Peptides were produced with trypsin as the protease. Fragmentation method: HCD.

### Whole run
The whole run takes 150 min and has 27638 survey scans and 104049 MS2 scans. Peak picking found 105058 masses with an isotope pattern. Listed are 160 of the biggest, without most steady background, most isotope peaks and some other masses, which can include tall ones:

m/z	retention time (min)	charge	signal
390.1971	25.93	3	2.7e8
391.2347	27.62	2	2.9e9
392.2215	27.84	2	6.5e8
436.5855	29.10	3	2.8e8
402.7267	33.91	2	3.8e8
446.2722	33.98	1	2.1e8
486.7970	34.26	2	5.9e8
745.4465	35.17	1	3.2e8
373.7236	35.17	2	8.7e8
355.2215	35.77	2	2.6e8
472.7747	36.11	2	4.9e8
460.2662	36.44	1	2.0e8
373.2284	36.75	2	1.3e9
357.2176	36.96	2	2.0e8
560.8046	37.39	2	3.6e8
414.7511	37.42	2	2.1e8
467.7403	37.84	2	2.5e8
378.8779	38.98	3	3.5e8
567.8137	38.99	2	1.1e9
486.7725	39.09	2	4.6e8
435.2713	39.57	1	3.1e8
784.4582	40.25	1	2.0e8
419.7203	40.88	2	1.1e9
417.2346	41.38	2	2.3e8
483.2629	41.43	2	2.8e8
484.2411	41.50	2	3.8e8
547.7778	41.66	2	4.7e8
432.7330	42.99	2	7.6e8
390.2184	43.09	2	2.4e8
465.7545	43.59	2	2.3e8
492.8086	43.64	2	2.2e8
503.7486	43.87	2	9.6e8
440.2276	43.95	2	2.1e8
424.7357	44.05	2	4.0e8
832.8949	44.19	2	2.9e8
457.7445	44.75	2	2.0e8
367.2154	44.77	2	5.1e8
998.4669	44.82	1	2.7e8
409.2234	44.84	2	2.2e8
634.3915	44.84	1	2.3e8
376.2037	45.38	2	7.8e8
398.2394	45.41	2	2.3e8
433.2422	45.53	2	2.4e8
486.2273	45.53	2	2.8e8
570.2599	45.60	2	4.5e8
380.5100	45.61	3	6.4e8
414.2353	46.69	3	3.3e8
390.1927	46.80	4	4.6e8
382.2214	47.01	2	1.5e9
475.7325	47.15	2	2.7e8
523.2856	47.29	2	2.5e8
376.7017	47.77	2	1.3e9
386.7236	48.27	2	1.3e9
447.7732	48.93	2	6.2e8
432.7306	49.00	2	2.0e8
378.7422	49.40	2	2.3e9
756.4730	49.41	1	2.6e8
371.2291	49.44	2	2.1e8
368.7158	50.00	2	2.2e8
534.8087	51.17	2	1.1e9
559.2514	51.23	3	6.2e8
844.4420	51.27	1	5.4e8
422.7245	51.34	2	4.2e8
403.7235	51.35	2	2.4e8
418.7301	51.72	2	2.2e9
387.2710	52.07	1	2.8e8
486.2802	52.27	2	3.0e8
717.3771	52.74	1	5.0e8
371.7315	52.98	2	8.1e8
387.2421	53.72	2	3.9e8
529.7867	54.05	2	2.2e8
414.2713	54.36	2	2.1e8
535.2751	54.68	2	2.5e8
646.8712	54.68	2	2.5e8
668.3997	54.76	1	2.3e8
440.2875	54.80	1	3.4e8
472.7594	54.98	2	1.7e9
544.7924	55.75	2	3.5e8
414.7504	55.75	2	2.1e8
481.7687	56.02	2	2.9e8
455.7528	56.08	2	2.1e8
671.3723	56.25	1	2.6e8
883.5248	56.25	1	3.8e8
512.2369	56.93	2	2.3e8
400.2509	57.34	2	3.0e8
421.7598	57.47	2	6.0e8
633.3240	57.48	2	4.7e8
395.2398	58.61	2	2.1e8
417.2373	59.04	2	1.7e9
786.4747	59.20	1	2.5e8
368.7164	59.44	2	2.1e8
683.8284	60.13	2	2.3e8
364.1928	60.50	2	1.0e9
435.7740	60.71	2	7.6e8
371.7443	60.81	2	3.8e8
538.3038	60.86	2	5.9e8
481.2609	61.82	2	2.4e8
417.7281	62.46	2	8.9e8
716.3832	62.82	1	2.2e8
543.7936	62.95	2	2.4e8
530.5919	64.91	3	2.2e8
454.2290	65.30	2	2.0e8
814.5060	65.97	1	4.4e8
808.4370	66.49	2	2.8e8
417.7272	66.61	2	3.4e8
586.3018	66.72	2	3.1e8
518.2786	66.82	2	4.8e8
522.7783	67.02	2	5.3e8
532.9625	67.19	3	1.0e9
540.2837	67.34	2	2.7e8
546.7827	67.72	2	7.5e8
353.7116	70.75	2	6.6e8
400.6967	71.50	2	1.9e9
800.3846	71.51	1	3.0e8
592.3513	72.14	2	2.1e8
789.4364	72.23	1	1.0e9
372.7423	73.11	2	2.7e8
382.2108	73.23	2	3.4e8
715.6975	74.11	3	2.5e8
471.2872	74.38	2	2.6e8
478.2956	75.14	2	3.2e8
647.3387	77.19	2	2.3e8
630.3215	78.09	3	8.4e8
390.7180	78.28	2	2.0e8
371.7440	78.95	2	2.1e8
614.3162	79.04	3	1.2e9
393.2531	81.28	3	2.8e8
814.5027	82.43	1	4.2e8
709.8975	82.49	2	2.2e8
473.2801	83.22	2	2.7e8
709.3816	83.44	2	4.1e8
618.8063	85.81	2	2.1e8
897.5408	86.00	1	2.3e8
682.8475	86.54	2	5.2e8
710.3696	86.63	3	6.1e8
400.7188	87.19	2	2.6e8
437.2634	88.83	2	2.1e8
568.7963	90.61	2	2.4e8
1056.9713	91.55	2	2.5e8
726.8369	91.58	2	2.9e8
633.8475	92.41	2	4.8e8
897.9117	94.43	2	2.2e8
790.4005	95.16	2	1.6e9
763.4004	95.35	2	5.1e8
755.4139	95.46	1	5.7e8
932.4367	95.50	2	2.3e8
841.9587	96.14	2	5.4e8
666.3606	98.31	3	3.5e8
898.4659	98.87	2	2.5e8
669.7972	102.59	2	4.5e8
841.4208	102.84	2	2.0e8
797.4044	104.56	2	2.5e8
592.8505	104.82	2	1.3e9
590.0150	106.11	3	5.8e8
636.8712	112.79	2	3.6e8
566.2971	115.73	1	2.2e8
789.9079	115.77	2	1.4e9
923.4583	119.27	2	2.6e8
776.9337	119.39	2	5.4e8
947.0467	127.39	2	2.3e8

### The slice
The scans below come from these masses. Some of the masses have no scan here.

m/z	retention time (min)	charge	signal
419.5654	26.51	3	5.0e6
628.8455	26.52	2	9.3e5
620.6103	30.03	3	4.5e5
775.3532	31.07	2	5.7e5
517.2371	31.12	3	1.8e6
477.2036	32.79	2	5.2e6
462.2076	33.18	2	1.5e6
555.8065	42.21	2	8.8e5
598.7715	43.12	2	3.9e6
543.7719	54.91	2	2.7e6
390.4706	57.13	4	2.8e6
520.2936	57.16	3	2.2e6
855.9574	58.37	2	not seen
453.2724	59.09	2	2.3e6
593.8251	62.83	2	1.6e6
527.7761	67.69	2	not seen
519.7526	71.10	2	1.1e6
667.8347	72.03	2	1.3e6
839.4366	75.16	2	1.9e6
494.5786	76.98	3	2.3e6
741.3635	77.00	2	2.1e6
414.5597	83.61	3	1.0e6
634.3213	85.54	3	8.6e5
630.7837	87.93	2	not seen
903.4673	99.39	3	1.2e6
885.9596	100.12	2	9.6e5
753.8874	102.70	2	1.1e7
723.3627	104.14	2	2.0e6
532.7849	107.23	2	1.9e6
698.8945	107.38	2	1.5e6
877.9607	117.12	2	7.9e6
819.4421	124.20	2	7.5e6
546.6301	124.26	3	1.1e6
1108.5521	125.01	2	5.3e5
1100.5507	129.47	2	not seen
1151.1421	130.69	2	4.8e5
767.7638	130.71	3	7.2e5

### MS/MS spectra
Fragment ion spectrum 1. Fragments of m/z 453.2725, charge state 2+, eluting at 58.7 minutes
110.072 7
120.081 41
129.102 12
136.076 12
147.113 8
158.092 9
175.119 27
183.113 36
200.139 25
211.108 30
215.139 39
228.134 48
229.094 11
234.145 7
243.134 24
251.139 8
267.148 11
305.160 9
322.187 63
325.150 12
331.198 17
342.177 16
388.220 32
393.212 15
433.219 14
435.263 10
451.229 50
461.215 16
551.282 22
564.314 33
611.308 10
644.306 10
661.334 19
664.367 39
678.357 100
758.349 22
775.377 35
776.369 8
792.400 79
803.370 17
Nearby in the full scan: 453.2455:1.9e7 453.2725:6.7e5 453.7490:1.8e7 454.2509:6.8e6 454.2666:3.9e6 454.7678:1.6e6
Peptide: KVAREFR
Posterior probability: 65%
Next best: none in contention
Annotated peaks:
110.072 7 ?
120.081 41 imm. F
129.102 12 ?
136.076 12 ?
147.113 8 ?
158.092 9 y1-NH3
175.119 27 y1
183.113 36 ?
200.139 25 ?
211.108 30 ?
215.139 39 ?
228.134 48 ?
229.094 11 ?
234.145 7 ?
243.134 24 ?
251.139 8 ?
267.148 11 ?
305.160 9 y2-NH3
322.187 63 y2
325.150 12 ?
331.198 17 ?
342.177 16 ?
388.220 32 ?
393.212 15 ?
433.219 14 y3-H2O
435.263 10 ?
451.229 50 y3
461.215 16 ?
551.282 22 ?
564.314 33 ?
611.308 10 ?
644.306 10 ?
661.334 19 y5-NH3
664.367 39 ?
678.357 100 y5
758.349 22 ?
775.377 35 ?
776.369 8 ?
792.400 79 ?
803.370 17 ?

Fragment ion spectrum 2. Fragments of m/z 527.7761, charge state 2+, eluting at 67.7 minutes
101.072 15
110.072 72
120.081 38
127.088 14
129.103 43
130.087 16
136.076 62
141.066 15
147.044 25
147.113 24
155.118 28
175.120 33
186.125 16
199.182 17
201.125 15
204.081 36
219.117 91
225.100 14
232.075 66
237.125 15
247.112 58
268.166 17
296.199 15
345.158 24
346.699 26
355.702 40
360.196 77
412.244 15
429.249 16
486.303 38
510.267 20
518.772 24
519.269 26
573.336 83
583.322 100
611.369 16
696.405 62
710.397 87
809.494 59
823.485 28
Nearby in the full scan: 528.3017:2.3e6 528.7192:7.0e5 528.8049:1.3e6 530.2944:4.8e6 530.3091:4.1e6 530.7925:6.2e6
Peptide: C(cam)AIHSPTLR
Posterior probability: 99%
Next best: none in contention
Annotated peaks:
101.072 15 ?
110.072 72 imm. H
120.081 38 ?
127.088 14 ?
129.103 43 ?
130.087 16 ?
136.076 62 ?
141.066 15 ?
147.044 25 ?
147.113 24 ?
155.118 28 ?
175.120 33 y1
186.125 16 ?
199.182 17 ?
201.125 15 ?
204.081 36 a2
219.117 91 ?
225.100 14 int. HS
232.075 66 b2
237.125 15 ?
247.112 58 ?
268.166 17 ?
296.199 15 ?
345.158 24 b3
346.699 26 y6-H2O++
355.702 40 y6++
360.196 77 ?
412.244 15 y7++
429.249 16 ?
486.303 38 y4
510.267 20 ?
518.772 24 prec-H2O++
519.269 26 prec-NH3++
573.336 83 y5
583.322 100 ?
611.369 16 ?
696.405 62 ?
710.397 87 y6
809.494 59 ?
823.485 28 y7

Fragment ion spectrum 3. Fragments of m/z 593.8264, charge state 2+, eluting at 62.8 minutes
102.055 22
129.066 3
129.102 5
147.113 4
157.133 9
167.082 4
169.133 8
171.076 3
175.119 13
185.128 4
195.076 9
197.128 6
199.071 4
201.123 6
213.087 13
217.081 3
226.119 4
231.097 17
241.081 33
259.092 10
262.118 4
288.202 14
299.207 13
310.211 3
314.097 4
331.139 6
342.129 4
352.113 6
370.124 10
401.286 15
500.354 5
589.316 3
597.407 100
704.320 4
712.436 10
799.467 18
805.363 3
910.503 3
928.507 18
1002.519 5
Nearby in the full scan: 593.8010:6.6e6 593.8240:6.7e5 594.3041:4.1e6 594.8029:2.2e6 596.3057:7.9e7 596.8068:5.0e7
Peptide: ALGNEINITNK
Posterior probability: 60%
Next best: none in contention
Annotated peaks:
102.055 22 imm. E
129.066 3 ?
129.102 5 y1-H2O
147.113 4 y1
157.133 9 a2
167.082 4 ?
169.133 8 ?
171.076 3 ?
175.119 13 ?
185.128 4 b2
195.076 9 ?
197.128 6 ?
199.071 4 ?
201.123 6 ?
213.087 13 ?
217.081 3 ?
226.119 4 ?
231.097 17 ?
241.081 33 ?
259.092 10 ?
262.118 4 ?
288.202 14 ?
299.207 13 ?
310.211 3 ?
314.097 4 ?
331.139 6 ?
342.129 4 ?
352.113 6 ?
370.124 10 ?
401.286 15 ?
500.354 5 ?
589.316 3 ?
597.407 100 ?
704.320 4 ?
712.436 10 ?
799.467 18 ?
805.363 3 ?
910.503 3 ?
928.507 18 ?
1002.519 5 y9

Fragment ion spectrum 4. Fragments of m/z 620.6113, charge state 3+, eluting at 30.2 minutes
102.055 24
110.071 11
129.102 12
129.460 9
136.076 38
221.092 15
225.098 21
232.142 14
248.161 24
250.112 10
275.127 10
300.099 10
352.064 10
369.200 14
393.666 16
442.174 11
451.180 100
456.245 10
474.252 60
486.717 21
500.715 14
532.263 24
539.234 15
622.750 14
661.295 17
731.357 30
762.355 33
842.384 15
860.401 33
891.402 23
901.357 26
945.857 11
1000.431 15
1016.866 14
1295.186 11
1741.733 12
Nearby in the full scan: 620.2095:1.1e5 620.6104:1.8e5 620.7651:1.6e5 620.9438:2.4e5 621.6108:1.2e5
Peptide: SHHHATDDVEDAAPETK
Posterior probability: 99%
Next best: none in contention
Annotated peaks:
102.055 24 imm. E
110.071 11 imm. H
129.102 12 y1-H2O
129.460 9 ?
136.076 38 ?
221.092 15 ?
225.098 21 b2
232.142 14 ?
248.161 24 y2
250.112 10 b4++
275.127 10 int. HH
300.099 10 ?
352.064 10 ?
369.200 14 ?
393.666 16 b7++
442.174 11 b8-H2O++
451.180 100 b8++
456.245 10 y4-H2O
474.252 60 y4
486.717 21 ?
500.715 14 b9++
532.263 24 ?
539.234 15 ?
622.750 14 b11++
661.295 17 ?
731.357 30 y7
762.355 33 ?
842.384 15 y8-H2O
860.401 33 y8
891.402 23 ?
901.357 26 b8
945.857 11 ?
1000.431 15 b9
1016.866 14 ?
1295.186 11 ?
1741.733 12 ?

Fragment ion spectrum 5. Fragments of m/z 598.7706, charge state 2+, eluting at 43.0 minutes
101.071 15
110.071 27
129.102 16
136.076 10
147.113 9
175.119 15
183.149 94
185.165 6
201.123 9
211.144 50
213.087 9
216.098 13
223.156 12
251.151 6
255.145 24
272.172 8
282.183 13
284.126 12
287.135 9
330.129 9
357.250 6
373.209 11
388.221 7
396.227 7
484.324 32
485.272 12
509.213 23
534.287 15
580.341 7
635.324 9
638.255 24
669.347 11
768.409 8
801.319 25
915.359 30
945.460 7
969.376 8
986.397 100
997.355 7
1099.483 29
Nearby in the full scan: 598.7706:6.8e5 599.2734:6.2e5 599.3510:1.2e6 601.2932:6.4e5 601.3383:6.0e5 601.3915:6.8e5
Peptide: PLANYESC(cam)SR
Posterior probability: 99%
Next best: none in contention
Annotated peaks:
101.071 15 ?
110.071 27 ?
129.102 16 ?
136.076 10 imm. Y
147.113 9 ?
175.119 15 y1
183.149 94 a2
185.165 6 ?
201.123 9 ?
211.144 50 b2
213.087 9 ?
216.098 13 ?
223.156 12 ?
251.151 6 ?
255.145 24 ?
272.172 8 ?
282.183 13 b3
284.126 12 ?
287.135 9 ?
330.129 9 ?
357.250 6 ?
373.209 11 ?
388.221 7 ?
396.227 7 b4
484.324 32 ?
485.272 12 ?
509.213 23 y4
534.287 15 ?
580.341 7 ?
635.324 9 ?
638.255 24 y5
669.347 11 ?
768.409 8 ?
801.319 25 y6
915.359 30 y7
945.460 7 ?
969.376 8 y8-NH3
986.397 100 y8
997.355 7 ?
1099.483 29 y9

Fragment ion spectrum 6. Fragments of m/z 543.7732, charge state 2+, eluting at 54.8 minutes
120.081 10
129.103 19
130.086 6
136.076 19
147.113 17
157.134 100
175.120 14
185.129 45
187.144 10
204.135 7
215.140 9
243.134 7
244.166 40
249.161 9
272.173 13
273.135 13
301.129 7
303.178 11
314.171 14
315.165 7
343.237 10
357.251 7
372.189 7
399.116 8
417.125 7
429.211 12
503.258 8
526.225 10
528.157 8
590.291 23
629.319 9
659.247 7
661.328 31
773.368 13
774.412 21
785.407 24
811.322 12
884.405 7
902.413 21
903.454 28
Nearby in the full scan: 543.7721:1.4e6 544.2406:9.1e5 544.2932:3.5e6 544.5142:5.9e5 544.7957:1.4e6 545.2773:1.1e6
Peptide: not identified

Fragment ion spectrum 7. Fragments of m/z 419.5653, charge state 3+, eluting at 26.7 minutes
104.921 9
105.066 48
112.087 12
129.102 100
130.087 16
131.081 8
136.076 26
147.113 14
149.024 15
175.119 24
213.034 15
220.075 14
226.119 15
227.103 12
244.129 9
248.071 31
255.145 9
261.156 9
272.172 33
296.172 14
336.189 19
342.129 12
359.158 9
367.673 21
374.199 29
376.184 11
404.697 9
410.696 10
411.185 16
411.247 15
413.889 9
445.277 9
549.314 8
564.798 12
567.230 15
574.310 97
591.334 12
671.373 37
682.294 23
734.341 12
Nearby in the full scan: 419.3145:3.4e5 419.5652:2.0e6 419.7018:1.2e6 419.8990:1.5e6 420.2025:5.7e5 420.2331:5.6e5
Peptide: KDDVKPELANK
Posterior probability: 99%
Next best: none in contention
Annotated peaks:
104.921 9 ?
105.066 48 ?
112.087 12 ?
129.102 100 y1-H2O
130.087 16 y1-NH3
131.081 8 y2++
136.076 26 ?
147.113 14 y1
149.024 15 ?
175.119 24 ?
213.034 15 ?
220.075 14 ?
226.119 15 b2-H2O
227.103 12 b2-NH3
244.129 9 b2
248.071 31 ?
255.145 9 ?
261.156 9 y2
272.172 33 ?
296.172 14 ?
336.189 19 y6++
342.129 12 b3-NH3
359.158 9 b3
367.673 21 ?
374.199 29 ?
376.184 11 ?
404.697 9 ?
410.696 10 ?
411.185 16 ?
411.247 15 ?
413.889 9 prec-NH3+++
445.277 9 y4
549.314 8 ?
564.798 12 y10++
567.230 15 ?
574.310 97 ?
591.334 12 ?
671.373 37 y6
682.294 23 ?
734.341 12 ?

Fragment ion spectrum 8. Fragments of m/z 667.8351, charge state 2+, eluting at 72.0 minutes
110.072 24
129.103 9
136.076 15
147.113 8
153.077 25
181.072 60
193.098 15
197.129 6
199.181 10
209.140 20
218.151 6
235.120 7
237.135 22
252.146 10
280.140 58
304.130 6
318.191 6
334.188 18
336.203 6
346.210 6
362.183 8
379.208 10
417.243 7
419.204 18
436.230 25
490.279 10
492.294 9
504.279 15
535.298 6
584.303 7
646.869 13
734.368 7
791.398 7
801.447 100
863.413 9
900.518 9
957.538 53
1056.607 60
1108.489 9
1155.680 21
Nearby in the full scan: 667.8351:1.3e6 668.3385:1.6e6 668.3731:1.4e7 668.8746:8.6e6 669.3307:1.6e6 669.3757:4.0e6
Peptide: EVPNYDLSAQAK
Posterior probability: 80%
Next best: none in contention
Annotated peaks:
110.072 24 ?
129.103 9 y1-H2O
136.076 15 imm. Y
147.113 8 y1
153.077 25 ?
181.072 60 ?
193.098 15 ?
197.129 6 ?
199.181 10 ?
209.140 20 ?
218.151 6 y2
235.120 7 ?
237.135 22 ?
252.146 10 ?
280.140 58 ?
304.130 6 ?
318.191 6 ?
334.188 18 ?
336.203 6 ?
346.210 6 y3
362.183 8 ?
379.208 10 ?
417.243 7 y4
419.204 18 ?
436.230 25 ?
490.279 10 ?
492.294 9 ?
504.279 15 y5
535.298 6 ?
584.303 7 ?
646.869 13 ?
734.368 7 ?
791.398 7 ?
801.447 100 ?
863.413 9 ?
900.518 9 ?
957.538 53 ?
1056.607 60 ?
1108.489 9 ?
1155.680 21 ?

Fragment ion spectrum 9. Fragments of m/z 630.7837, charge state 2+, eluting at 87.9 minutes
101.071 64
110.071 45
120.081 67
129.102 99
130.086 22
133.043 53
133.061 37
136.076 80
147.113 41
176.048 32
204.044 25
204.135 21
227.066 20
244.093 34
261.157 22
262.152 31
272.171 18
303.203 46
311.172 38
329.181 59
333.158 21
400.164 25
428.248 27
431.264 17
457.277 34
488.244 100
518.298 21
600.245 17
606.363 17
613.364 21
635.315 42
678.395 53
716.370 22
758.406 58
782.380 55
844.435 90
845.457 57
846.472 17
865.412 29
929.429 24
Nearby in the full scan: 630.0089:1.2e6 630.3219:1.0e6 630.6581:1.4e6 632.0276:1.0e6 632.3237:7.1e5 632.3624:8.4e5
Peptide: unknown

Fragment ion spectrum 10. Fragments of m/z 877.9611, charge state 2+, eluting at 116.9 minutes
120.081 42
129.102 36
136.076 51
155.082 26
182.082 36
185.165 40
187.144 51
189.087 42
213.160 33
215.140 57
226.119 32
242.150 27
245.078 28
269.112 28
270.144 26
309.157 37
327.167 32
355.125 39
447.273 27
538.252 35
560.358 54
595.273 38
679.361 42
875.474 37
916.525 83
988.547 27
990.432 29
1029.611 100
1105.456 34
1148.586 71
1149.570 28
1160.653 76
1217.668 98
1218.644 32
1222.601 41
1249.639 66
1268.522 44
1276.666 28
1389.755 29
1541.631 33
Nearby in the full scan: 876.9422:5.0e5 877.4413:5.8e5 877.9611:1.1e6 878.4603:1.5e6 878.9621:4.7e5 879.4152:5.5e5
Peptide: VPIHIVQELMGPATSY
Posterior probability: 99%
Next best: none in contention
Annotated peaks:
120.081 42 ?
129.102 36 ?
136.076 51 imm. Y
155.082 26 ?
182.082 36 y1
185.165 40 ?
187.144 51 ?
189.087 42 ?
213.160 33 ?
215.140 57 ?
226.119 32 int. GPA
242.150 27 ?
245.078 28 ?
269.112 28 y2
270.144 26 int. PAT
309.157 37 ?
327.167 32 int. GPAT
355.125 39 ?
447.273 27 b4
538.252 35 y5
560.358 54 b5
595.273 38 y6
679.361 42 ?
875.474 37 ?
916.525 83 b8
988.547 27 ?
990.432 29 ?
1029.611 100 b9
1105.456 34 ?
1148.586 71 ?
1149.570 28 ?
1160.653 76 b10
1217.668 98 b11
1218.644 32 ?
1222.601 41 ?
1249.639 66 ?
1268.522 44 ?
1276.666 28 ?
1389.755 29 ?
1541.631 33 ?

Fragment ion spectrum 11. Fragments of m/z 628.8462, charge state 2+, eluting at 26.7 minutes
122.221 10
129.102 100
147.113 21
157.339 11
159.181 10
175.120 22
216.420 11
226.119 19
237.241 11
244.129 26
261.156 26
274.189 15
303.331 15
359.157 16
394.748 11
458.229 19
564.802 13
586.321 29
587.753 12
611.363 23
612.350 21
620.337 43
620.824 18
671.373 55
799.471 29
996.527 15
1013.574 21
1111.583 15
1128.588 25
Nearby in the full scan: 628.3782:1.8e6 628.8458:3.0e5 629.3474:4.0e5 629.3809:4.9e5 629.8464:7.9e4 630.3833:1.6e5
The same neutral mass as scan 7, in a different charge state and at about the same time. Shared peaks include scan 7's b2, b3, y1, y2, y6 and y10++.
Peptide: KDDVKPELANK
Posterior probability: 99%
Next best: none in contention
Annotated peaks:
122.221 10 ?
129.102 100 y1-H2O
147.113 21 y1
157.339 11 ?
159.181 10 ?
175.120 22 ?
216.420 11 ?
226.119 19 b2-H2O
237.241 11 ?
244.129 26 b2
261.156 26 y2
274.189 15 ?
303.331 15 ?
359.157 16 b3
394.748 11 ?
458.229 19 b4
564.802 13 y10++
586.321 29 b5
587.753 12 ?
611.363 23 ?
612.350 21 ?
620.337 43 prec-NH3++
620.824 18 ?
671.373 55 y6
799.471 29 y7
996.527 15 b9
1013.574 21 y9
1111.583 15 y10-NH3
1128.588 25 y10

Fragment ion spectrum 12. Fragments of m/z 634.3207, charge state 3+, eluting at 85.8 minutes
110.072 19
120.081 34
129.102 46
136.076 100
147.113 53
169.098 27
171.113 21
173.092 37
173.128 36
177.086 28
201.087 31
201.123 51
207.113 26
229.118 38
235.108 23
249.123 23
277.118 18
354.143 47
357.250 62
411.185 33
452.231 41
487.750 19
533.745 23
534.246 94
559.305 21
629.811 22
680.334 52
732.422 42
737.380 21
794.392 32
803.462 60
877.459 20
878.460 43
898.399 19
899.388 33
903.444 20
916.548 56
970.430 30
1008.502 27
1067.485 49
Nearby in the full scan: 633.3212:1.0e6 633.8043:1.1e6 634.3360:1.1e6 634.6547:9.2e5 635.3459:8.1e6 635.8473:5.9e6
Peptide: EALDLTGDEDLEKDPIK
Posterior probability: 90%
Next best: none in contention
Annotated peaks:
110.072 19 ?
120.081 34 ?
129.102 46 y1-H2O
136.076 100 ?
147.113 53 y1
169.098 27 ?
171.113 21 ?
173.092 37 a2
173.128 36 ?
177.086 28 ?
201.087 31 b2
201.123 51 ?
207.113 26 ?
229.118 38 ?
235.108 23 ?
249.123 23 ?
277.118 18 ?
354.143 47 ?
357.250 62 y3
411.185 33 b4-H2O
452.231 41 ?
487.750 19 ?
533.745 23 ?
534.246 94 ?
559.305 21 ?
629.811 22 y11++
680.334 52 y12++
732.422 42 ?
737.380 21 ?
794.392 32 y14++
803.462 60 ?
877.459 20 ?
878.460 43 ?
898.399 19 ?
899.388 33 ?
903.444 20 ?
916.548 56 ?
970.430 30 ?
1008.502 27 ?
1067.485 49 ?

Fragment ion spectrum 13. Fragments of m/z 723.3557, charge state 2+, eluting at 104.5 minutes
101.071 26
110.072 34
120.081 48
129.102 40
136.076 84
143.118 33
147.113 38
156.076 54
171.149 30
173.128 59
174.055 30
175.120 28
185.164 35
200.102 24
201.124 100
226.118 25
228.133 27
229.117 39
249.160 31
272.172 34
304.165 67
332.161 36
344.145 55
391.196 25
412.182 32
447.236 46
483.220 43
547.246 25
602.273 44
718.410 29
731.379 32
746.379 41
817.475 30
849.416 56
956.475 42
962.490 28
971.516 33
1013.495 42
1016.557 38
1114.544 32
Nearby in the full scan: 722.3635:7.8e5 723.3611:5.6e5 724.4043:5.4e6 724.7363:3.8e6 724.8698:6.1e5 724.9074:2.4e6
Peptide: TIGSPQMLANEER
Posterior probability: 70%
Next best: none in contention
Annotated peaks:
101.071 26 imm. Q
110.072 34 ?
120.081 48 ?
129.102 40 ?
136.076 84 ?
143.118 33 ?
147.113 38 ?
156.076 54 ?
171.149 30 ?
173.128 59 ?
174.055 30 ?
175.120 28 y1
185.164 35 ?
200.102 24 ?
201.124 100 ?
226.118 25 ?
228.133 27 ?
229.117 39 ?
249.160 31 ?
272.172 34 ?
304.165 67 y2
332.161 36 ?
344.145 55 ?
391.196 25 ?
412.182 32 ?
447.236 46 ?
483.220 43 ?
547.246 25 y4
602.273 44 ?
718.410 29 ?
731.379 32 y6
746.379 41 ?
817.475 30 ?
849.416 56 ?
956.475 42 ?
962.490 28 ?
971.516 33 ?
1013.495 42 b10
1016.557 38 ?
1114.544 32 ?

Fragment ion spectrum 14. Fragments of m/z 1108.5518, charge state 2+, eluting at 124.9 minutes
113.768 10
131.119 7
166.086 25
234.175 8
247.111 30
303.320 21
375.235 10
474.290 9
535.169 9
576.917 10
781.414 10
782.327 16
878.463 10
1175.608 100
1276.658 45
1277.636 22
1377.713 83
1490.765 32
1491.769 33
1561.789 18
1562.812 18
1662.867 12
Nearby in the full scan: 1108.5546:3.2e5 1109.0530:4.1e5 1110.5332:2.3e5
Peptide: VM(ox)YGSTAITTPAEFLNEISR
Posterior probability: 90%
Next best: none in contention
Annotated peaks:
113.768 10 ?
131.119 7 ?
166.086 25 ?
234.175 8 ?
247.111 30 b2
303.320 21 ?
375.235 10 y3
474.290 9 ?
535.169 9 ?
576.917 10 ?
781.414 10 y14++
782.327 16 ?
878.463 10 y7
1175.608 100 y10
1276.658 45 y11
1277.636 22 ?
1377.713 83 y12
1490.765 32 y13
1491.769 33 y13 iso1
1561.789 18 ?
1562.812 18 ?
1662.867 12 y15

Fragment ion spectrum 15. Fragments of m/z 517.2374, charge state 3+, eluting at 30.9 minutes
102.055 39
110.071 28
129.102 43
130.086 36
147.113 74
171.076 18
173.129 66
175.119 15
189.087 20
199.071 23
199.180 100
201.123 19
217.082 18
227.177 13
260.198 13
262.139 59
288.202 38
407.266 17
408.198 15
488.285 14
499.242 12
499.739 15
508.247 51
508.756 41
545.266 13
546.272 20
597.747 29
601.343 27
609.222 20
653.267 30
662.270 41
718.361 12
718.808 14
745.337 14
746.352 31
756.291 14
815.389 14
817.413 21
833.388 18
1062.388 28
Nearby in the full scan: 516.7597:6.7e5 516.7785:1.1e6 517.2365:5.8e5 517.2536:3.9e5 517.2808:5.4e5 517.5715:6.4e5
Peptide: LIESETNRDDDDK
Posterior probability: 99%
Next best: none in contention
Annotated peaks:
102.055 39 imm. E
110.071 28 ?
129.102 43 y1-H2O
130.086 36 y1-NH3
147.113 74 y1
171.076 18 ?
173.129 66 ?
175.119 15 ?
189.087 20 y3++
199.071 23 ?
199.180 100 a2
201.123 19 ?
217.082 18 ?
227.177 13 b2
260.198 13 ?
262.139 59 y2
288.202 38 ?
407.266 17 ?
408.198 15 ?
488.285 14 ?
499.242 12 ?
499.739 15 ?
508.247 51 ?
508.756 41 ?
545.266 13 ?
546.272 20 ?
597.747 29 y10++
601.343 27 ?
609.222 20 ?
653.267 30 y11-H2O++
662.270 41 y11++
718.361 12 ?
718.808 14 y12++
745.337 14 ?
746.352 31 ?
756.291 14 ?
815.389 14 ?
817.413 21 ?
833.388 18 ?
1062.388 28 ?

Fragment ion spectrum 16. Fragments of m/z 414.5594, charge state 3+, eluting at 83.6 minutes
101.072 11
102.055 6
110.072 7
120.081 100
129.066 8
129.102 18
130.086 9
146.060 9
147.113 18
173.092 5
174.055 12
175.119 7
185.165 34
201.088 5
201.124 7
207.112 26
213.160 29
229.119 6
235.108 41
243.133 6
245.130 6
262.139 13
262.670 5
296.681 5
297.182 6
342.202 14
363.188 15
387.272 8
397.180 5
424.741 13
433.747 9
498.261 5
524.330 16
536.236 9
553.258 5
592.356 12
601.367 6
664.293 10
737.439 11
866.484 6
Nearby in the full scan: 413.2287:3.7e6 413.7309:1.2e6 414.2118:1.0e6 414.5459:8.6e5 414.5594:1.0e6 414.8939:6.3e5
Peptide: DFIENVHLVR
Posterior probability: 99%
Next best: none in contention
Annotated peaks:
101.072 11 ?
102.055 6 imm. E
110.072 7 imm. H
120.081 100 imm. F
129.066 8 ?
129.102 18 ?
130.086 9 ?
146.060 9 ?
147.113 18 ?
173.092 5 ?
174.055 12 ?
175.119 7 y1
185.165 34 int. LV-CO
201.088 5 ?
201.124 7 ?
207.112 26 ?
213.160 29 int. LV
229.119 6 ?
235.108 41 a2
243.133 6 int. IE
245.130 6 ?
262.139 13 ?
262.670 5 y4++
296.681 5 ?
297.182 6 ?
342.202 14 ?
363.188 15 ?
387.272 8 y3
397.180 5 ?
424.741 13 y7-H2O++
433.747 9 y7++
498.261 5 ?
524.330 16 y4
536.236 9 ?
553.258 5 ?
592.356 12 ?
601.367 6 ?
664.293 10 ?
737.439 11 y6
866.484 6 y7

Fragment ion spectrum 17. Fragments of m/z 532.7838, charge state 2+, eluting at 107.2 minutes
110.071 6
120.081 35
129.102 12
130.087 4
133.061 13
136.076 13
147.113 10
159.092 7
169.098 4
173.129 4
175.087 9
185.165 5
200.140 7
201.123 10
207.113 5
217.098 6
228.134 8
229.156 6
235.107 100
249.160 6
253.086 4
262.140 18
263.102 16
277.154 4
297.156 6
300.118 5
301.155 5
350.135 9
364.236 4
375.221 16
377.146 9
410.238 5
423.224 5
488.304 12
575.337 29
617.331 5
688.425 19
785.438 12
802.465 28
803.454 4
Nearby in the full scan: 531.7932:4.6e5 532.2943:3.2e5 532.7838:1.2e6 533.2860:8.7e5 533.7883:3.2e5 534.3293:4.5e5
Peptide: DFNLSLLDK
Posterior probability: 99%
Next best: none in contention
Annotated peaks:
110.071 6 ?
120.081 35 imm. F
129.102 12 y1-H2O
130.087 4 y1-NH3
133.061 13 ?
136.076 13 ?
147.113 10 y1
159.092 7 ?
169.098 4 ?
173.129 4 int. LS-CO
175.087 9 ?
185.165 5 ?
200.140 7 int. NL-CO
201.123 10 int. LS
207.113 5 ?
217.098 6 ?
228.134 8 int. NL
229.156 6 ?
235.107 100 a2
249.160 6 ?
253.086 4 ?
262.140 18 y2
263.102 16 b2
277.154 4 ?
297.156 6 ?
300.118 5 ?
301.155 5 ?
350.135 9 ?
364.236 4 ?
375.221 16 y3
377.146 9 b3
410.238 5 ?
423.224 5 ?
488.304 12 y4
575.337 29 y5
617.331 5 ?
688.425 19 y6
785.438 12 y7-NH3
802.465 28 y7
803.454 4 ?

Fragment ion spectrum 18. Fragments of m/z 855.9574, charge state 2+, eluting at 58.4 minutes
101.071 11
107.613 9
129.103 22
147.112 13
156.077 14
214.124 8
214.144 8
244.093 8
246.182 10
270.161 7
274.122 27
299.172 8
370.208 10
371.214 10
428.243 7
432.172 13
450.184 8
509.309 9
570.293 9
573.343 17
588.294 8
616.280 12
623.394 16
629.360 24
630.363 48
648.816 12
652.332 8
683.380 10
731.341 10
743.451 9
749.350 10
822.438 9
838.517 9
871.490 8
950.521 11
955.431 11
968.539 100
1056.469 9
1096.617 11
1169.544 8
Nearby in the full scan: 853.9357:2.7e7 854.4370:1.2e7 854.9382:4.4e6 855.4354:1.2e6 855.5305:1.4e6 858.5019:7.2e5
Peptide: no peptide assigned

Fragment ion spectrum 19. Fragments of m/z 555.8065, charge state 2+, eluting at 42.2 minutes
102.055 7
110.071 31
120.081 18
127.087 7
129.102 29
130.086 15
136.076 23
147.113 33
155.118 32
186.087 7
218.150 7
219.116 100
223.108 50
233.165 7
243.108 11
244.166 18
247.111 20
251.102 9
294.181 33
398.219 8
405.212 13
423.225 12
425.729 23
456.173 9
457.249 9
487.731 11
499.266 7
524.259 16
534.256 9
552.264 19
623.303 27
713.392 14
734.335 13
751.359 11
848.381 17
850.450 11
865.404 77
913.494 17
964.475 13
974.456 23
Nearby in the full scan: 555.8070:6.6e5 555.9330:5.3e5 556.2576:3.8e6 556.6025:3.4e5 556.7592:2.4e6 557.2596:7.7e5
Peptide: LFHNLNQPK
Posterior probability: 99%
Next best: none in contention
Annotated peaks:
102.055 7 ?
110.071 31 imm. H
120.081 18 imm. F
127.087 7 ?
129.102 29 y1-H2O
130.086 15 y1-NH3
136.076 23 ?
147.113 33 y1
155.118 32 ?
186.087 7 ?
218.150 7 ?
219.116 100 ?
223.108 50 ?
233.165 7 a2
243.108 11 ?
244.166 18 y2
247.111 20 ?
251.102 9 ?
294.181 33 ?
398.219 8 b3
405.212 13 ?
423.225 12 ?
425.729 23 y7++
456.173 9 ?
457.249 9 ?
487.731 11 ?
499.266 7 y8++
524.259 16 ?
534.256 9 ?
552.264 19 ?
623.303 27 ?
713.392 14 y6
734.335 13 ?
751.359 11 ?
848.381 17 ?
850.450 11 y7
865.404 77 ?
913.494 17 ?
964.475 13 ?
974.456 23 ?

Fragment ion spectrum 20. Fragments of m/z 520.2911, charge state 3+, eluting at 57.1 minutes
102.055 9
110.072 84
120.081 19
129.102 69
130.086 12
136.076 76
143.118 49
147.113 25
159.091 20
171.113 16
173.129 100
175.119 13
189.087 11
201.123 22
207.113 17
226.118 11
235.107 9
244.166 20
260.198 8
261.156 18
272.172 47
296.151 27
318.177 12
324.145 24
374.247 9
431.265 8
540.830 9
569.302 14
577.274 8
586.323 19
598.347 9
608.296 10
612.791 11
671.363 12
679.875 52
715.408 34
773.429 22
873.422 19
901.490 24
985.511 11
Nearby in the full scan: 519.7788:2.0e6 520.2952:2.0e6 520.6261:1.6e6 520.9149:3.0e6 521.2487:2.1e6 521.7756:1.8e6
Peptide: SLYDRPLKPDLNK
Posterior probability: 99%
Next best: none in contention
Annotated peaks:
102.055 9 ?
110.072 84 ?
120.081 19 ?
129.102 69 y1-H2O
130.086 12 y1-NH3
136.076 76 imm. Y
143.118 49 ?
147.113 25 y1
159.091 20 ?
171.113 16 ?
173.129 100 a2
175.119 13 ?
189.087 11 ?
201.123 22 b2
207.113 17 ?
226.118 11 ?
235.107 9 ?
244.166 20 ?
260.198 8 ?
261.156 18 y2
272.172 47 ?
296.151 27 ?
318.177 12 ?
324.145 24 ?
374.247 9 ?
431.265 8 ?
540.830 9 y9++
569.302 14 ?
577.274 8 ?
586.323 19 y5
598.347 9 y10++
608.296 10 ?
612.791 11 ?
671.363 12 y11-NH3++
679.875 52 y11++
715.408 34 ?
773.429 22 ?
873.422 19 ?
901.490 24 ?
985.511 11 ?

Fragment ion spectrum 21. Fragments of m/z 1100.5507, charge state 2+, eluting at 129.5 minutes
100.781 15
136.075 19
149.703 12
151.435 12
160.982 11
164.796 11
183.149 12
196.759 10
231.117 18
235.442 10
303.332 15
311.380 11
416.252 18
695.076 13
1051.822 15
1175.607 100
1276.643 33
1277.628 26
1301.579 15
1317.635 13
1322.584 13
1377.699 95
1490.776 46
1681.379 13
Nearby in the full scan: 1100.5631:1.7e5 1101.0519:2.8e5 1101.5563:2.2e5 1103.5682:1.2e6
Relative to scan 14, the neutral mass is about 16.00 Da lighter. Recurring here: scan 14's y10, y11, y12 and y13. Shifted by that mass: that scan's b2 to 231.12.
Peptide: VMYGSTAITTPAEFLNEISR
Posterior probability: 90%
Next best: none in contention
Annotated peaks:
100.781 15 ?
136.075 19 imm. Y
149.703 12 ?
151.435 12 ?
160.982 11 ?
164.796 11 ?
183.149 12 ?
196.759 10 ?
231.117 18 b2
235.442 10 ?
303.332 15 ?
311.380 11 ?
416.252 18 ?
695.076 13 ?
1051.822 15 ?
1175.607 100 y10
1276.643 33 y11
1277.628 26 ?
1301.579 15 ?
1317.635 13 ?
1322.584 13 ?
1377.699 95 y12
1490.776 46 y13
1681.379 13 ?

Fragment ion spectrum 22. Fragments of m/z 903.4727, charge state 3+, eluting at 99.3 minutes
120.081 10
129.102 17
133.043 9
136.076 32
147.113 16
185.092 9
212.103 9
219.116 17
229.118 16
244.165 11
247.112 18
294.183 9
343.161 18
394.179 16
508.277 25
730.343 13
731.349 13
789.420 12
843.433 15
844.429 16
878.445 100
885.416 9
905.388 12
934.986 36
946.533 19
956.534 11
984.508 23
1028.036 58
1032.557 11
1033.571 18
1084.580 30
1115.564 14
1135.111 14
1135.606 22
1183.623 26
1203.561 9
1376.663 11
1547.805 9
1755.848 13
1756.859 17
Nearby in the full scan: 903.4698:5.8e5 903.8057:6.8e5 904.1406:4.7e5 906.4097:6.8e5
Peptide: LDNPTLSVLPHDFLRPQQEPYTK
Posterior probability: 90%
Next best: none in contention
Annotated peaks:
120.081 10 imm. F
129.102 17 y1-H2O
133.043 9 ?
136.076 32 imm. Y
147.113 16 y1
185.092 9 ?
212.103 9 int. NP
219.116 17 ?
229.118 16 b2
244.165 11 ?
247.112 18 ?
294.183 9 ?
343.161 18 b3
394.179 16 ?
508.277 25 y4
730.343 13 ?
731.349 13 ?
789.420 12 y20+++
843.433 15 ?
844.429 16 ?
878.445 100 y14++
885.416 9 ?
905.388 12 ?
934.986 36 y15++
946.533 19 ?
956.534 11 ?
984.508 23 ?
1028.036 58 y17++
1032.557 11 ?
1033.571 18 ?
1084.580 30 y18++
1115.564 14 ?
1135.111 14 y19++
1135.606 22 y19++ iso1
1183.623 26 y20++
1203.561 9 ?
1376.663 11 ?
1547.805 9 ?
1755.848 13 ?
1756.859 17 ?

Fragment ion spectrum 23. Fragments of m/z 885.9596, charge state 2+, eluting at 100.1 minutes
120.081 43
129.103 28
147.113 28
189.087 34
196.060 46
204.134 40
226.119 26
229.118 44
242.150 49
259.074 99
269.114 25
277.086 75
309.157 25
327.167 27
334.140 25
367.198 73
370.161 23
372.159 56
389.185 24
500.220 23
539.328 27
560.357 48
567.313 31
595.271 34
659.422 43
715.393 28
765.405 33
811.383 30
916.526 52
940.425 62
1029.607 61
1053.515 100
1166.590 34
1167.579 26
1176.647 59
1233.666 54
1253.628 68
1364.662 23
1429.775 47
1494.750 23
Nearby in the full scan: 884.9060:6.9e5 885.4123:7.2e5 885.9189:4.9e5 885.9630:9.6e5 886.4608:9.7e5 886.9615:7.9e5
Compared with scan 10, this peptide measures about 16.00 Da heavier. Recurring here: scan 10's b5, b8, b9, y2 and y6. Shifted by that mass: scan 10's b10 to 1176.65, b11 to 1233.67.
Peptide: VPIHIVQELM(ox)GPATSY
Posterior probability: 99%
Next best: none in contention
Annotated peaks:
120.081 43 ?
129.103 28 ?
147.113 28 ?
189.087 34 ?
196.060 46 ?
204.134 40 ?
226.119 26 int. GPA
229.118 44 ?
242.150 49 ?
259.074 99 ?
269.114 25 y2
277.086 75 ?
309.157 25 ?
327.167 27 int. GPAT
334.140 25 ?
367.198 73 ?
370.161 23 y3
372.159 56 ?
389.185 24 ?
500.220 23 ?
539.328 27 ?
560.357 48 b5
567.313 31 ?
595.271 34 y6
659.422 43 b6
715.393 28 ?
765.405 33 ?
811.383 30 ?
916.526 52 b8
940.425 62 ?
1029.607 61 b9
1053.515 100 ?
1166.590 34 ?
1167.579 26 ?
1176.647 59 b10
1233.666 54 b11
1253.628 68 ?
1364.662 23 ?
1429.775 47 ?
1494.750 23 ?

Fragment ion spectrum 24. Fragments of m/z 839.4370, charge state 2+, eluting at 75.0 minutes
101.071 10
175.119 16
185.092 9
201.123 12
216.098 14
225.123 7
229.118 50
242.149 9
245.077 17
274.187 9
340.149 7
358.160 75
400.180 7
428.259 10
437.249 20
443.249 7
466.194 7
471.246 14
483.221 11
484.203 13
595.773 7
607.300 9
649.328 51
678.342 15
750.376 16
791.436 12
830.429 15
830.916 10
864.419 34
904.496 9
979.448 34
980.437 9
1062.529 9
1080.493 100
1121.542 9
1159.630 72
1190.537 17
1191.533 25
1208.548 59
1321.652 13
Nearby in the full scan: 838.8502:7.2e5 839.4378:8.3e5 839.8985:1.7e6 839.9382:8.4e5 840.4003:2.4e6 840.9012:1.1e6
Peptide: QSTTTPSALIANATSSK
Posterior probability: 90%
Next best: none in contention
Annotated peaks:
101.071 10 a1
175.119 16 ?
185.092 9 ?
201.123 12 ?
216.098 14 b2
225.123 7 ?
229.118 50 ?
242.149 9 ?
245.077 17 ?
274.187 9 ?
340.149 7 ?
358.160 75 ?
400.180 7 b4-H2O
428.259 10 ?
437.249 20 ?
443.249 7 ?
466.194 7 ?
471.246 14 ?
483.221 11 ?
484.203 13 ?
595.773 7 ?
607.300 9 y6
649.328 51 ?
678.342 15 y7
750.376 16 ?
791.436 12 y8
830.429 15 prec-H2O++
830.916 10 prec-NH3++
864.419 34 ?
904.496 9 y9
979.448 34 ?
980.437 9 ?
1062.529 9 ?
1080.493 100 ?
1121.542 9 ?
1159.630 72 y12
1190.537 17 ?
1191.533 25 ?
1208.548 59 ?
1321.652 13 ?

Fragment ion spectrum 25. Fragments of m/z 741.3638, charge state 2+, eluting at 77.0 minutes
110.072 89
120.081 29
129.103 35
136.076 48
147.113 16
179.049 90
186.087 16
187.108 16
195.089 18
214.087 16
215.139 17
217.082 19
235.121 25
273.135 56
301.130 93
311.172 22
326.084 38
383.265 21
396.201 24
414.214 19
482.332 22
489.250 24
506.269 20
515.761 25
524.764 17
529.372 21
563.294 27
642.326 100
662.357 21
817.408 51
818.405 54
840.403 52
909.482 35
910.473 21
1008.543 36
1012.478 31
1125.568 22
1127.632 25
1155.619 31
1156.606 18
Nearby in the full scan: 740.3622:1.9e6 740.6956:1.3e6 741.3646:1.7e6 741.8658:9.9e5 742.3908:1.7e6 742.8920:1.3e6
Peptide: HYILDPHTAVGVC(cam)
Posterior probability: 99%
Next best: none in contention
Annotated peaks:
110.072 89 imm. H
120.081 29 ?
129.103 35 ?
136.076 48 imm. Y
147.113 16 ?
179.049 90 y1
186.087 16 ?
187.108 16 ?
195.089 18 ?
214.087 16 ?
215.139 17 ?
217.082 19 ?
235.121 25 int. PH
273.135 56 a2
301.130 93 b2
311.172 22 ?
326.084 38 ?
383.265 21 ?
396.201 24 b3-H2O
414.214 19 b3
482.332 22 ?
489.250 24 b8++
506.269 20 ?
515.761 25 b9-H2O++
524.764 17 b9++
529.372 21 ?
563.294 27 int. PHTAVG
642.326 100 b5
662.357 21 ?
817.408 51 ?
818.405 54 ?
840.403 52 y8
909.482 35 ?
910.473 21 ?
1008.543 36 ?
1012.478 31 ?
1125.568 22 ?
1127.632 25 ?
1155.619 31 ?
1156.606 18 ?

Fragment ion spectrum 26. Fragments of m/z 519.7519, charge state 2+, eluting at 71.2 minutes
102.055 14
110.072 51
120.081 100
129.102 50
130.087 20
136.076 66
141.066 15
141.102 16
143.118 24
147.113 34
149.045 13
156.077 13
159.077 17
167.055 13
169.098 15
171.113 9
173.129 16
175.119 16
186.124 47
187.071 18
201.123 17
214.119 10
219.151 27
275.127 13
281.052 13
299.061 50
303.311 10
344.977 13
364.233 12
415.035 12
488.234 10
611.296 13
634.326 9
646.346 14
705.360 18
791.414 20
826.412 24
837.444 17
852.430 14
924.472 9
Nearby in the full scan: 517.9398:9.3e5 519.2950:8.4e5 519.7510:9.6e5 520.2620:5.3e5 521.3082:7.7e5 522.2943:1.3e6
Peptide: GEFAQDLMK
Posterior probability: 99%
Next best: none in contention
Annotated peaks:
102.055 14 imm. E
110.072 51 ?
120.081 100 imm. F
129.102 50 y1-H2O
130.087 20 y1-NH3
136.076 66 ?
141.066 15 ?
141.102 16 ?
143.118 24 ?
147.113 34 y1
149.045 13 ?
156.077 13 ?
159.077 17 a2
167.055 13 ?
169.098 15 ?
171.113 9 ?
173.129 16 ?
175.119 16 ?
186.124 47 ?
187.071 18 b2
201.123 17 ?
214.119 10 ?
219.151 27 ?
275.127 13 ?
281.052 13 ?
299.061 50 ?
303.311 10 ?
344.977 13 ?
364.233 12 ?
415.035 12 ?
488.234 10 ?
611.296 13 ?
634.326 9 y5
646.346 14 ?
705.360 18 y6
791.414 20 ?
826.412 24 ?
837.444 17 ?
852.430 14 y7
924.472 9 ?

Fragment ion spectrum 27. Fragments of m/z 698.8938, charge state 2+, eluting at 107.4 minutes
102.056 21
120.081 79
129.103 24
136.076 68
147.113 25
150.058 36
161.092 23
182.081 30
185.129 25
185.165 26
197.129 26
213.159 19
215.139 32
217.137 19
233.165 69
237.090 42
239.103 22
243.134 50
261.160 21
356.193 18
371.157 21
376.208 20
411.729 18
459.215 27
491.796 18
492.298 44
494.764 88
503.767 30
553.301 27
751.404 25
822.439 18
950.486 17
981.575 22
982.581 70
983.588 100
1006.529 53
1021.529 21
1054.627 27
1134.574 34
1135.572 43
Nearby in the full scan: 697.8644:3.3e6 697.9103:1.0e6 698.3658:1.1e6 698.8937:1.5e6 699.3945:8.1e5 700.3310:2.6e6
Peptide: VGAQPNALATTVLAA
Posterior probability: 85%
Next best: none in contention
Annotated peaks:
102.056 21 ?
120.081 79 ?
129.103 24 a2
136.076 68 ?
147.113 25 ?
150.058 36 ?
161.092 23 y2
182.081 30 ?
185.129 25 ?
185.165 26 ?
197.129 26 ?
213.159 19 ?
215.139 32 ?
217.137 19 ?
233.165 69 ?
237.090 42 ?
239.103 22 ?
243.134 50 ?
261.160 21 ?
356.193 18 b4
371.157 21 ?
376.208 20 ?
411.729 18 ?
459.215 27 ?
491.796 18 ?
492.298 44 ?
494.764 88 ?
503.767 30 ?
553.301 27 ?
751.404 25 b8
822.439 18 b9
950.486 17 ?
981.575 22 ?
982.581 70 ?
983.588 100 ?
1006.529 53 b11-H2O
1021.529 21 ?
1054.627 27 ?
1134.574 34 ?
1135.572 43 ?

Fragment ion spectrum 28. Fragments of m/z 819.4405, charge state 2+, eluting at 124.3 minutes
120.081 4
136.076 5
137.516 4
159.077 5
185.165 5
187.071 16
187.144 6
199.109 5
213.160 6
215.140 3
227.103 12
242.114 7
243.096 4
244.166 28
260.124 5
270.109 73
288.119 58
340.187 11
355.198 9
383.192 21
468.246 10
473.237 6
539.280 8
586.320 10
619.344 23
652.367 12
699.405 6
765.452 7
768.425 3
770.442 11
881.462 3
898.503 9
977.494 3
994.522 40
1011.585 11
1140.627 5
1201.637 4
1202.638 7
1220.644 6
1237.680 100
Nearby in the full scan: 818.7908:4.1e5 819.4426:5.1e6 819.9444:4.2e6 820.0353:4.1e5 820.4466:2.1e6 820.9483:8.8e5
Peptide: DATIPELQALLNDPK
Posterior probability: 99%
Next best: none in contention
Annotated peaks:
120.081 4 ?
136.076 5 ?
137.516 4 ?
159.077 5 a2
185.165 5 ?
187.071 16 b2
187.144 6 int. TI-CO
199.109 5 int. PE-CO
213.160 6 ?
215.140 3 int. TI
227.103 12 int. PE
242.114 7 ?
243.096 4 ?
244.166 28 y2
260.124 5 a3
270.109 73 b3-H2O
288.119 58 b3
340.187 11 int. IPE
355.198 9 ?
383.192 21 b4-H2O
468.246 10 int. PELQ
473.237 6 y4
539.280 8 int. PELQA
586.320 10 y5
619.344 23 y11++
652.367 12 int. PELQAL
699.405 6 y6
765.452 7 ?
768.425 3 ?
770.442 11 y7
881.462 3 ?
898.503 9 y8
977.494 3 ?
994.522 40 ?
1011.585 11 y9
1140.627 5 y10
1201.637 4 ?
1202.638 7 ?
1220.644 6 y11-NH3
1237.680 100 y11

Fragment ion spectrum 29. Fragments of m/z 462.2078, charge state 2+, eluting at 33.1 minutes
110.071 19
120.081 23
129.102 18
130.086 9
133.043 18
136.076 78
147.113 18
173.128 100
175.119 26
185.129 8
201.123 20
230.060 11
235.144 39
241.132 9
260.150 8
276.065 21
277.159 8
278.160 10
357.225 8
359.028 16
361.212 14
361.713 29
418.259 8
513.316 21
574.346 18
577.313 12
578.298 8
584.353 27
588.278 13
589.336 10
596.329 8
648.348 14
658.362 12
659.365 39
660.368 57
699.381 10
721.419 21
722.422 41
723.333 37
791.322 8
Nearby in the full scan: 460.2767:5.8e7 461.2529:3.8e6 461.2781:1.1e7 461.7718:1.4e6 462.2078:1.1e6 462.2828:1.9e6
Peptide: C(cam)DAGVVM(ox)R
Posterior probability: 90%
Next best: none in contention
Annotated peaks:
110.071 19 ?
120.081 23 ?
129.102 18 ?
130.086 9 ?
133.043 18 a1
136.076 78 ?
147.113 18 ?
173.128 100 ?
175.119 26 y1
185.129 8 ?
201.123 20 ?
230.060 11 ?
235.144 39 ?
241.132 9 ?
260.150 8 ?
276.065 21 b2
277.159 8 ?
278.160 10 ?
357.225 8 y3-CH4SO
359.028 16 ?
361.212 14 ?
361.713 29 ?
418.259 8 ?
513.316 21 y5-CH4SO
574.346 18 ?
577.313 12 y5
578.298 8 ?
584.353 27 y6-CH4SO
588.278 13 ?
589.336 10 ?
596.329 8 ?
648.348 14 y6
658.362 12 ?
659.365 39 ?
660.368 57 ?
699.381 10 y7-CH4SO
721.419 21 ?
722.422 41 ?
723.333 37 ?
791.322 8 ?

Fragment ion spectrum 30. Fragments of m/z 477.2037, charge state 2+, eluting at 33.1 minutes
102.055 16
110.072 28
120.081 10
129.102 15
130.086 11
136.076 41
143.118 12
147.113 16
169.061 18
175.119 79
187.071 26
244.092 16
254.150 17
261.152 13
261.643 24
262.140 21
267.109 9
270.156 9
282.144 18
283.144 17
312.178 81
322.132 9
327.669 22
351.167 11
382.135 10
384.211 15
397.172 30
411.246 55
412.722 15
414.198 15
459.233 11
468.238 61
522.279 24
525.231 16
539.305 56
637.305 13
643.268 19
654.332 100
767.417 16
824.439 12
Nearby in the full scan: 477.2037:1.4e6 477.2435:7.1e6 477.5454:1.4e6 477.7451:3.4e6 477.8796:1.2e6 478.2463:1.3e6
Peptide: YFHEDDK
Posterior probability: 30%
Next best: none in contention
Annotated peaks:
102.055 16 imm. E
110.072 28 imm. H
120.081 10 imm. F
129.102 15 y1-H2O
130.086 11 y1-NH3
136.076 41 imm. Y
143.118 12 ?
147.113 16 y1
169.061 18 ?
175.119 79 ?
187.071 26 ?
244.092 16 ?
254.150 17 ?
261.152 13 ?
261.643 24 ?
262.140 21 y2
267.109 9 ?
270.156 9 ?
282.144 18 ?
283.144 17 a2
312.178 81 ?
322.132 9 y5++
327.669 22 ?
351.167 11 ?
382.135 10 ?
384.211 15 ?
397.172 30 ?
411.246 55 ?
412.722 15 ?
414.198 15 ?
459.233 11 ?
468.238 61 ?
522.279 24 ?
525.231 16 ?
539.305 56 ?
637.305 13 ?
643.268 19 y5
654.332 100 ?
767.417 16 ?
824.439 12 ?

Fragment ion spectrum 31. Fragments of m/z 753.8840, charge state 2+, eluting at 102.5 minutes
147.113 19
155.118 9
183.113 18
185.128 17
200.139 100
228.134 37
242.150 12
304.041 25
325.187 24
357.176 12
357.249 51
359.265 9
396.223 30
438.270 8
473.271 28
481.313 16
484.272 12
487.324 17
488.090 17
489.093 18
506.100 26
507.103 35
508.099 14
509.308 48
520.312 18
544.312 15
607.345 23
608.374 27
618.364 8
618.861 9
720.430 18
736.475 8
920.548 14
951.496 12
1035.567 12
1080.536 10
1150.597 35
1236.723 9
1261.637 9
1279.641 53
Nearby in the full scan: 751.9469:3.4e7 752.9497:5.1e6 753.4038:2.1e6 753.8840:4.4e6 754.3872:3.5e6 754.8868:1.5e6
Peptide: NLEDDSLLSYPIK
Posterior probability: 99%
Next best: none in contention
Annotated peaks:
147.113 19 y1
155.118 9 ?
183.113 18 ?
185.128 17 ?
200.139 100 a2
228.134 37 b2
242.150 12 ?
304.041 25 ?
325.187 24 ?
357.176 12 b3
357.249 51 y3
359.265 9 ?
396.223 30 ?
438.270 8 ?
473.271 28 ?
481.313 16 ?
484.272 12 ?
487.324 17 ?
488.090 17 ?
489.093 18 ?
506.100 26 ?
507.103 35 ?
508.099 14 ?
509.308 48 ?
520.312 18 y4
544.312 15 ?
607.345 23 y5
608.374 27 ?
618.364 8 ?
618.861 9 ?
720.430 18 y6
736.475 8 ?
920.548 14 y8
951.496 12 ?
1035.567 12 y9
1080.536 10 ?
1150.597 35 y10
1236.723 9 ?
1261.637 9 y11-H2O
1279.641 53 y11

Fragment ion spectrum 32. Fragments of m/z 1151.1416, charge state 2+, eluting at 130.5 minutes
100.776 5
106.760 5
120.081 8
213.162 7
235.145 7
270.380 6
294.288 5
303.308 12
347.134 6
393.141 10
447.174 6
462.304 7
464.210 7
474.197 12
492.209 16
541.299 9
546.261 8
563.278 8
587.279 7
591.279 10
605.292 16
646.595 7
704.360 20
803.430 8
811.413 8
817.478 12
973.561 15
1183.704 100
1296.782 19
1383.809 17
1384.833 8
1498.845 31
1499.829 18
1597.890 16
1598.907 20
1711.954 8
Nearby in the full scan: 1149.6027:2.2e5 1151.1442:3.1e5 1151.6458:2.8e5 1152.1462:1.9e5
Peptide: VYGGDVLVDSLPIGVNTTQILK
Posterior probability: 90%
Next best: none in contention
Annotated peaks:
100.776 5 ?
106.760 5 ?
120.081 8 ?
213.162 7 ?
235.145 7 a2
270.380 6 ?
294.288 5 ?
303.308 12 ?
347.134 6 ?
393.141 10 int. YGGD
447.174 6 ?
462.304 7 ?
464.210 7 a5
474.197 12 b5-H2O
492.209 16 b5
541.299 9 ?
546.261 8 ?
563.278 8 a6
587.279 7 ?
591.279 10 b6
605.292 16 ?
646.595 7 ?
704.360 20 b7
803.430 8 b8
811.413 8 ?
817.478 12 y7
973.561 15 y9
1183.704 100 y11
1296.782 19 y12
1383.809 17 y13
1384.833 8 ?
1498.845 31 y14
1499.829 18 ?
1597.890 16 ?
1598.907 20 ?
1711.954 8 ?

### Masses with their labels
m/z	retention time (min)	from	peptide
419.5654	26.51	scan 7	KDDVKPELANK
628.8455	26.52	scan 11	KDDVKPELANK
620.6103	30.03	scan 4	SHHHATDDVEDAAPETK
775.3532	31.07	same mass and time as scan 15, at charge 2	LIESETNRDDDDK
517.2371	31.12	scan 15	LIESETNRDDDDK
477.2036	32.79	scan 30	YFHEDDK (only a guess)
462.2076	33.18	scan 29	C(cam)DAGVVM(ox)R
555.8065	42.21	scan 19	LFHNLNQPK
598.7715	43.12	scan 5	PLANYESC(cam)SR
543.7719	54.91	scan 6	unknown
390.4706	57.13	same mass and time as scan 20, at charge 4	SLYDRPLKPDLNK
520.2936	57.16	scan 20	SLYDRPLKPDLNK
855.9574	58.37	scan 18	unknown
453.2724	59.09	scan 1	KVAREFR (uncertain)
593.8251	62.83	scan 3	ALGNEINITNK (uncertain)
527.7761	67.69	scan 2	C(cam)AIHSPTLR
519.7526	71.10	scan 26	GEFAQDLMK
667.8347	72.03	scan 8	EVPNYDLSAQAK (uncertain)
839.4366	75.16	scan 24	QSTTTPSALIANATSSK
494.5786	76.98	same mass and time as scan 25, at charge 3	HYILDPHTAVGVC(cam)
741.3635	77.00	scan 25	HYILDPHTAVGVC(cam)
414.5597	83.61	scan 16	DFIENVHLVR
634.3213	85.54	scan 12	EALDLTGDEDLEKDPIK
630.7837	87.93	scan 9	unknown
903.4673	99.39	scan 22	LDNPTLSVLPHDFLRPQQEPYTK
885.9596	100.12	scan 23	VPIHIVQELM(ox)GPATSY
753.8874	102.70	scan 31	NLEDDSLLSYPIK
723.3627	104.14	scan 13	TIGSPQMLANEER (uncertain)
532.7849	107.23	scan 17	DFNLSLLDK
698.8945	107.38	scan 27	VGAQPNALATTVLAA
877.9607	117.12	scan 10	VPIHIVQELMGPATSY
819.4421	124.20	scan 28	DATIPELQALLNDPK
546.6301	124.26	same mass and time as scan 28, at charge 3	DATIPELQALLNDPK
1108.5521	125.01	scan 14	VM(ox)YGSTAITTPAEFLNEISR
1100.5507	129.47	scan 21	VMYGSTAITTPAEFLNEISR
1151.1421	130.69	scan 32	VYGGDVLVDSLPIGVNTTQILK
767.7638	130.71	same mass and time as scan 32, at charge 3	VYGGDVLVDSLPIGVNTTQILK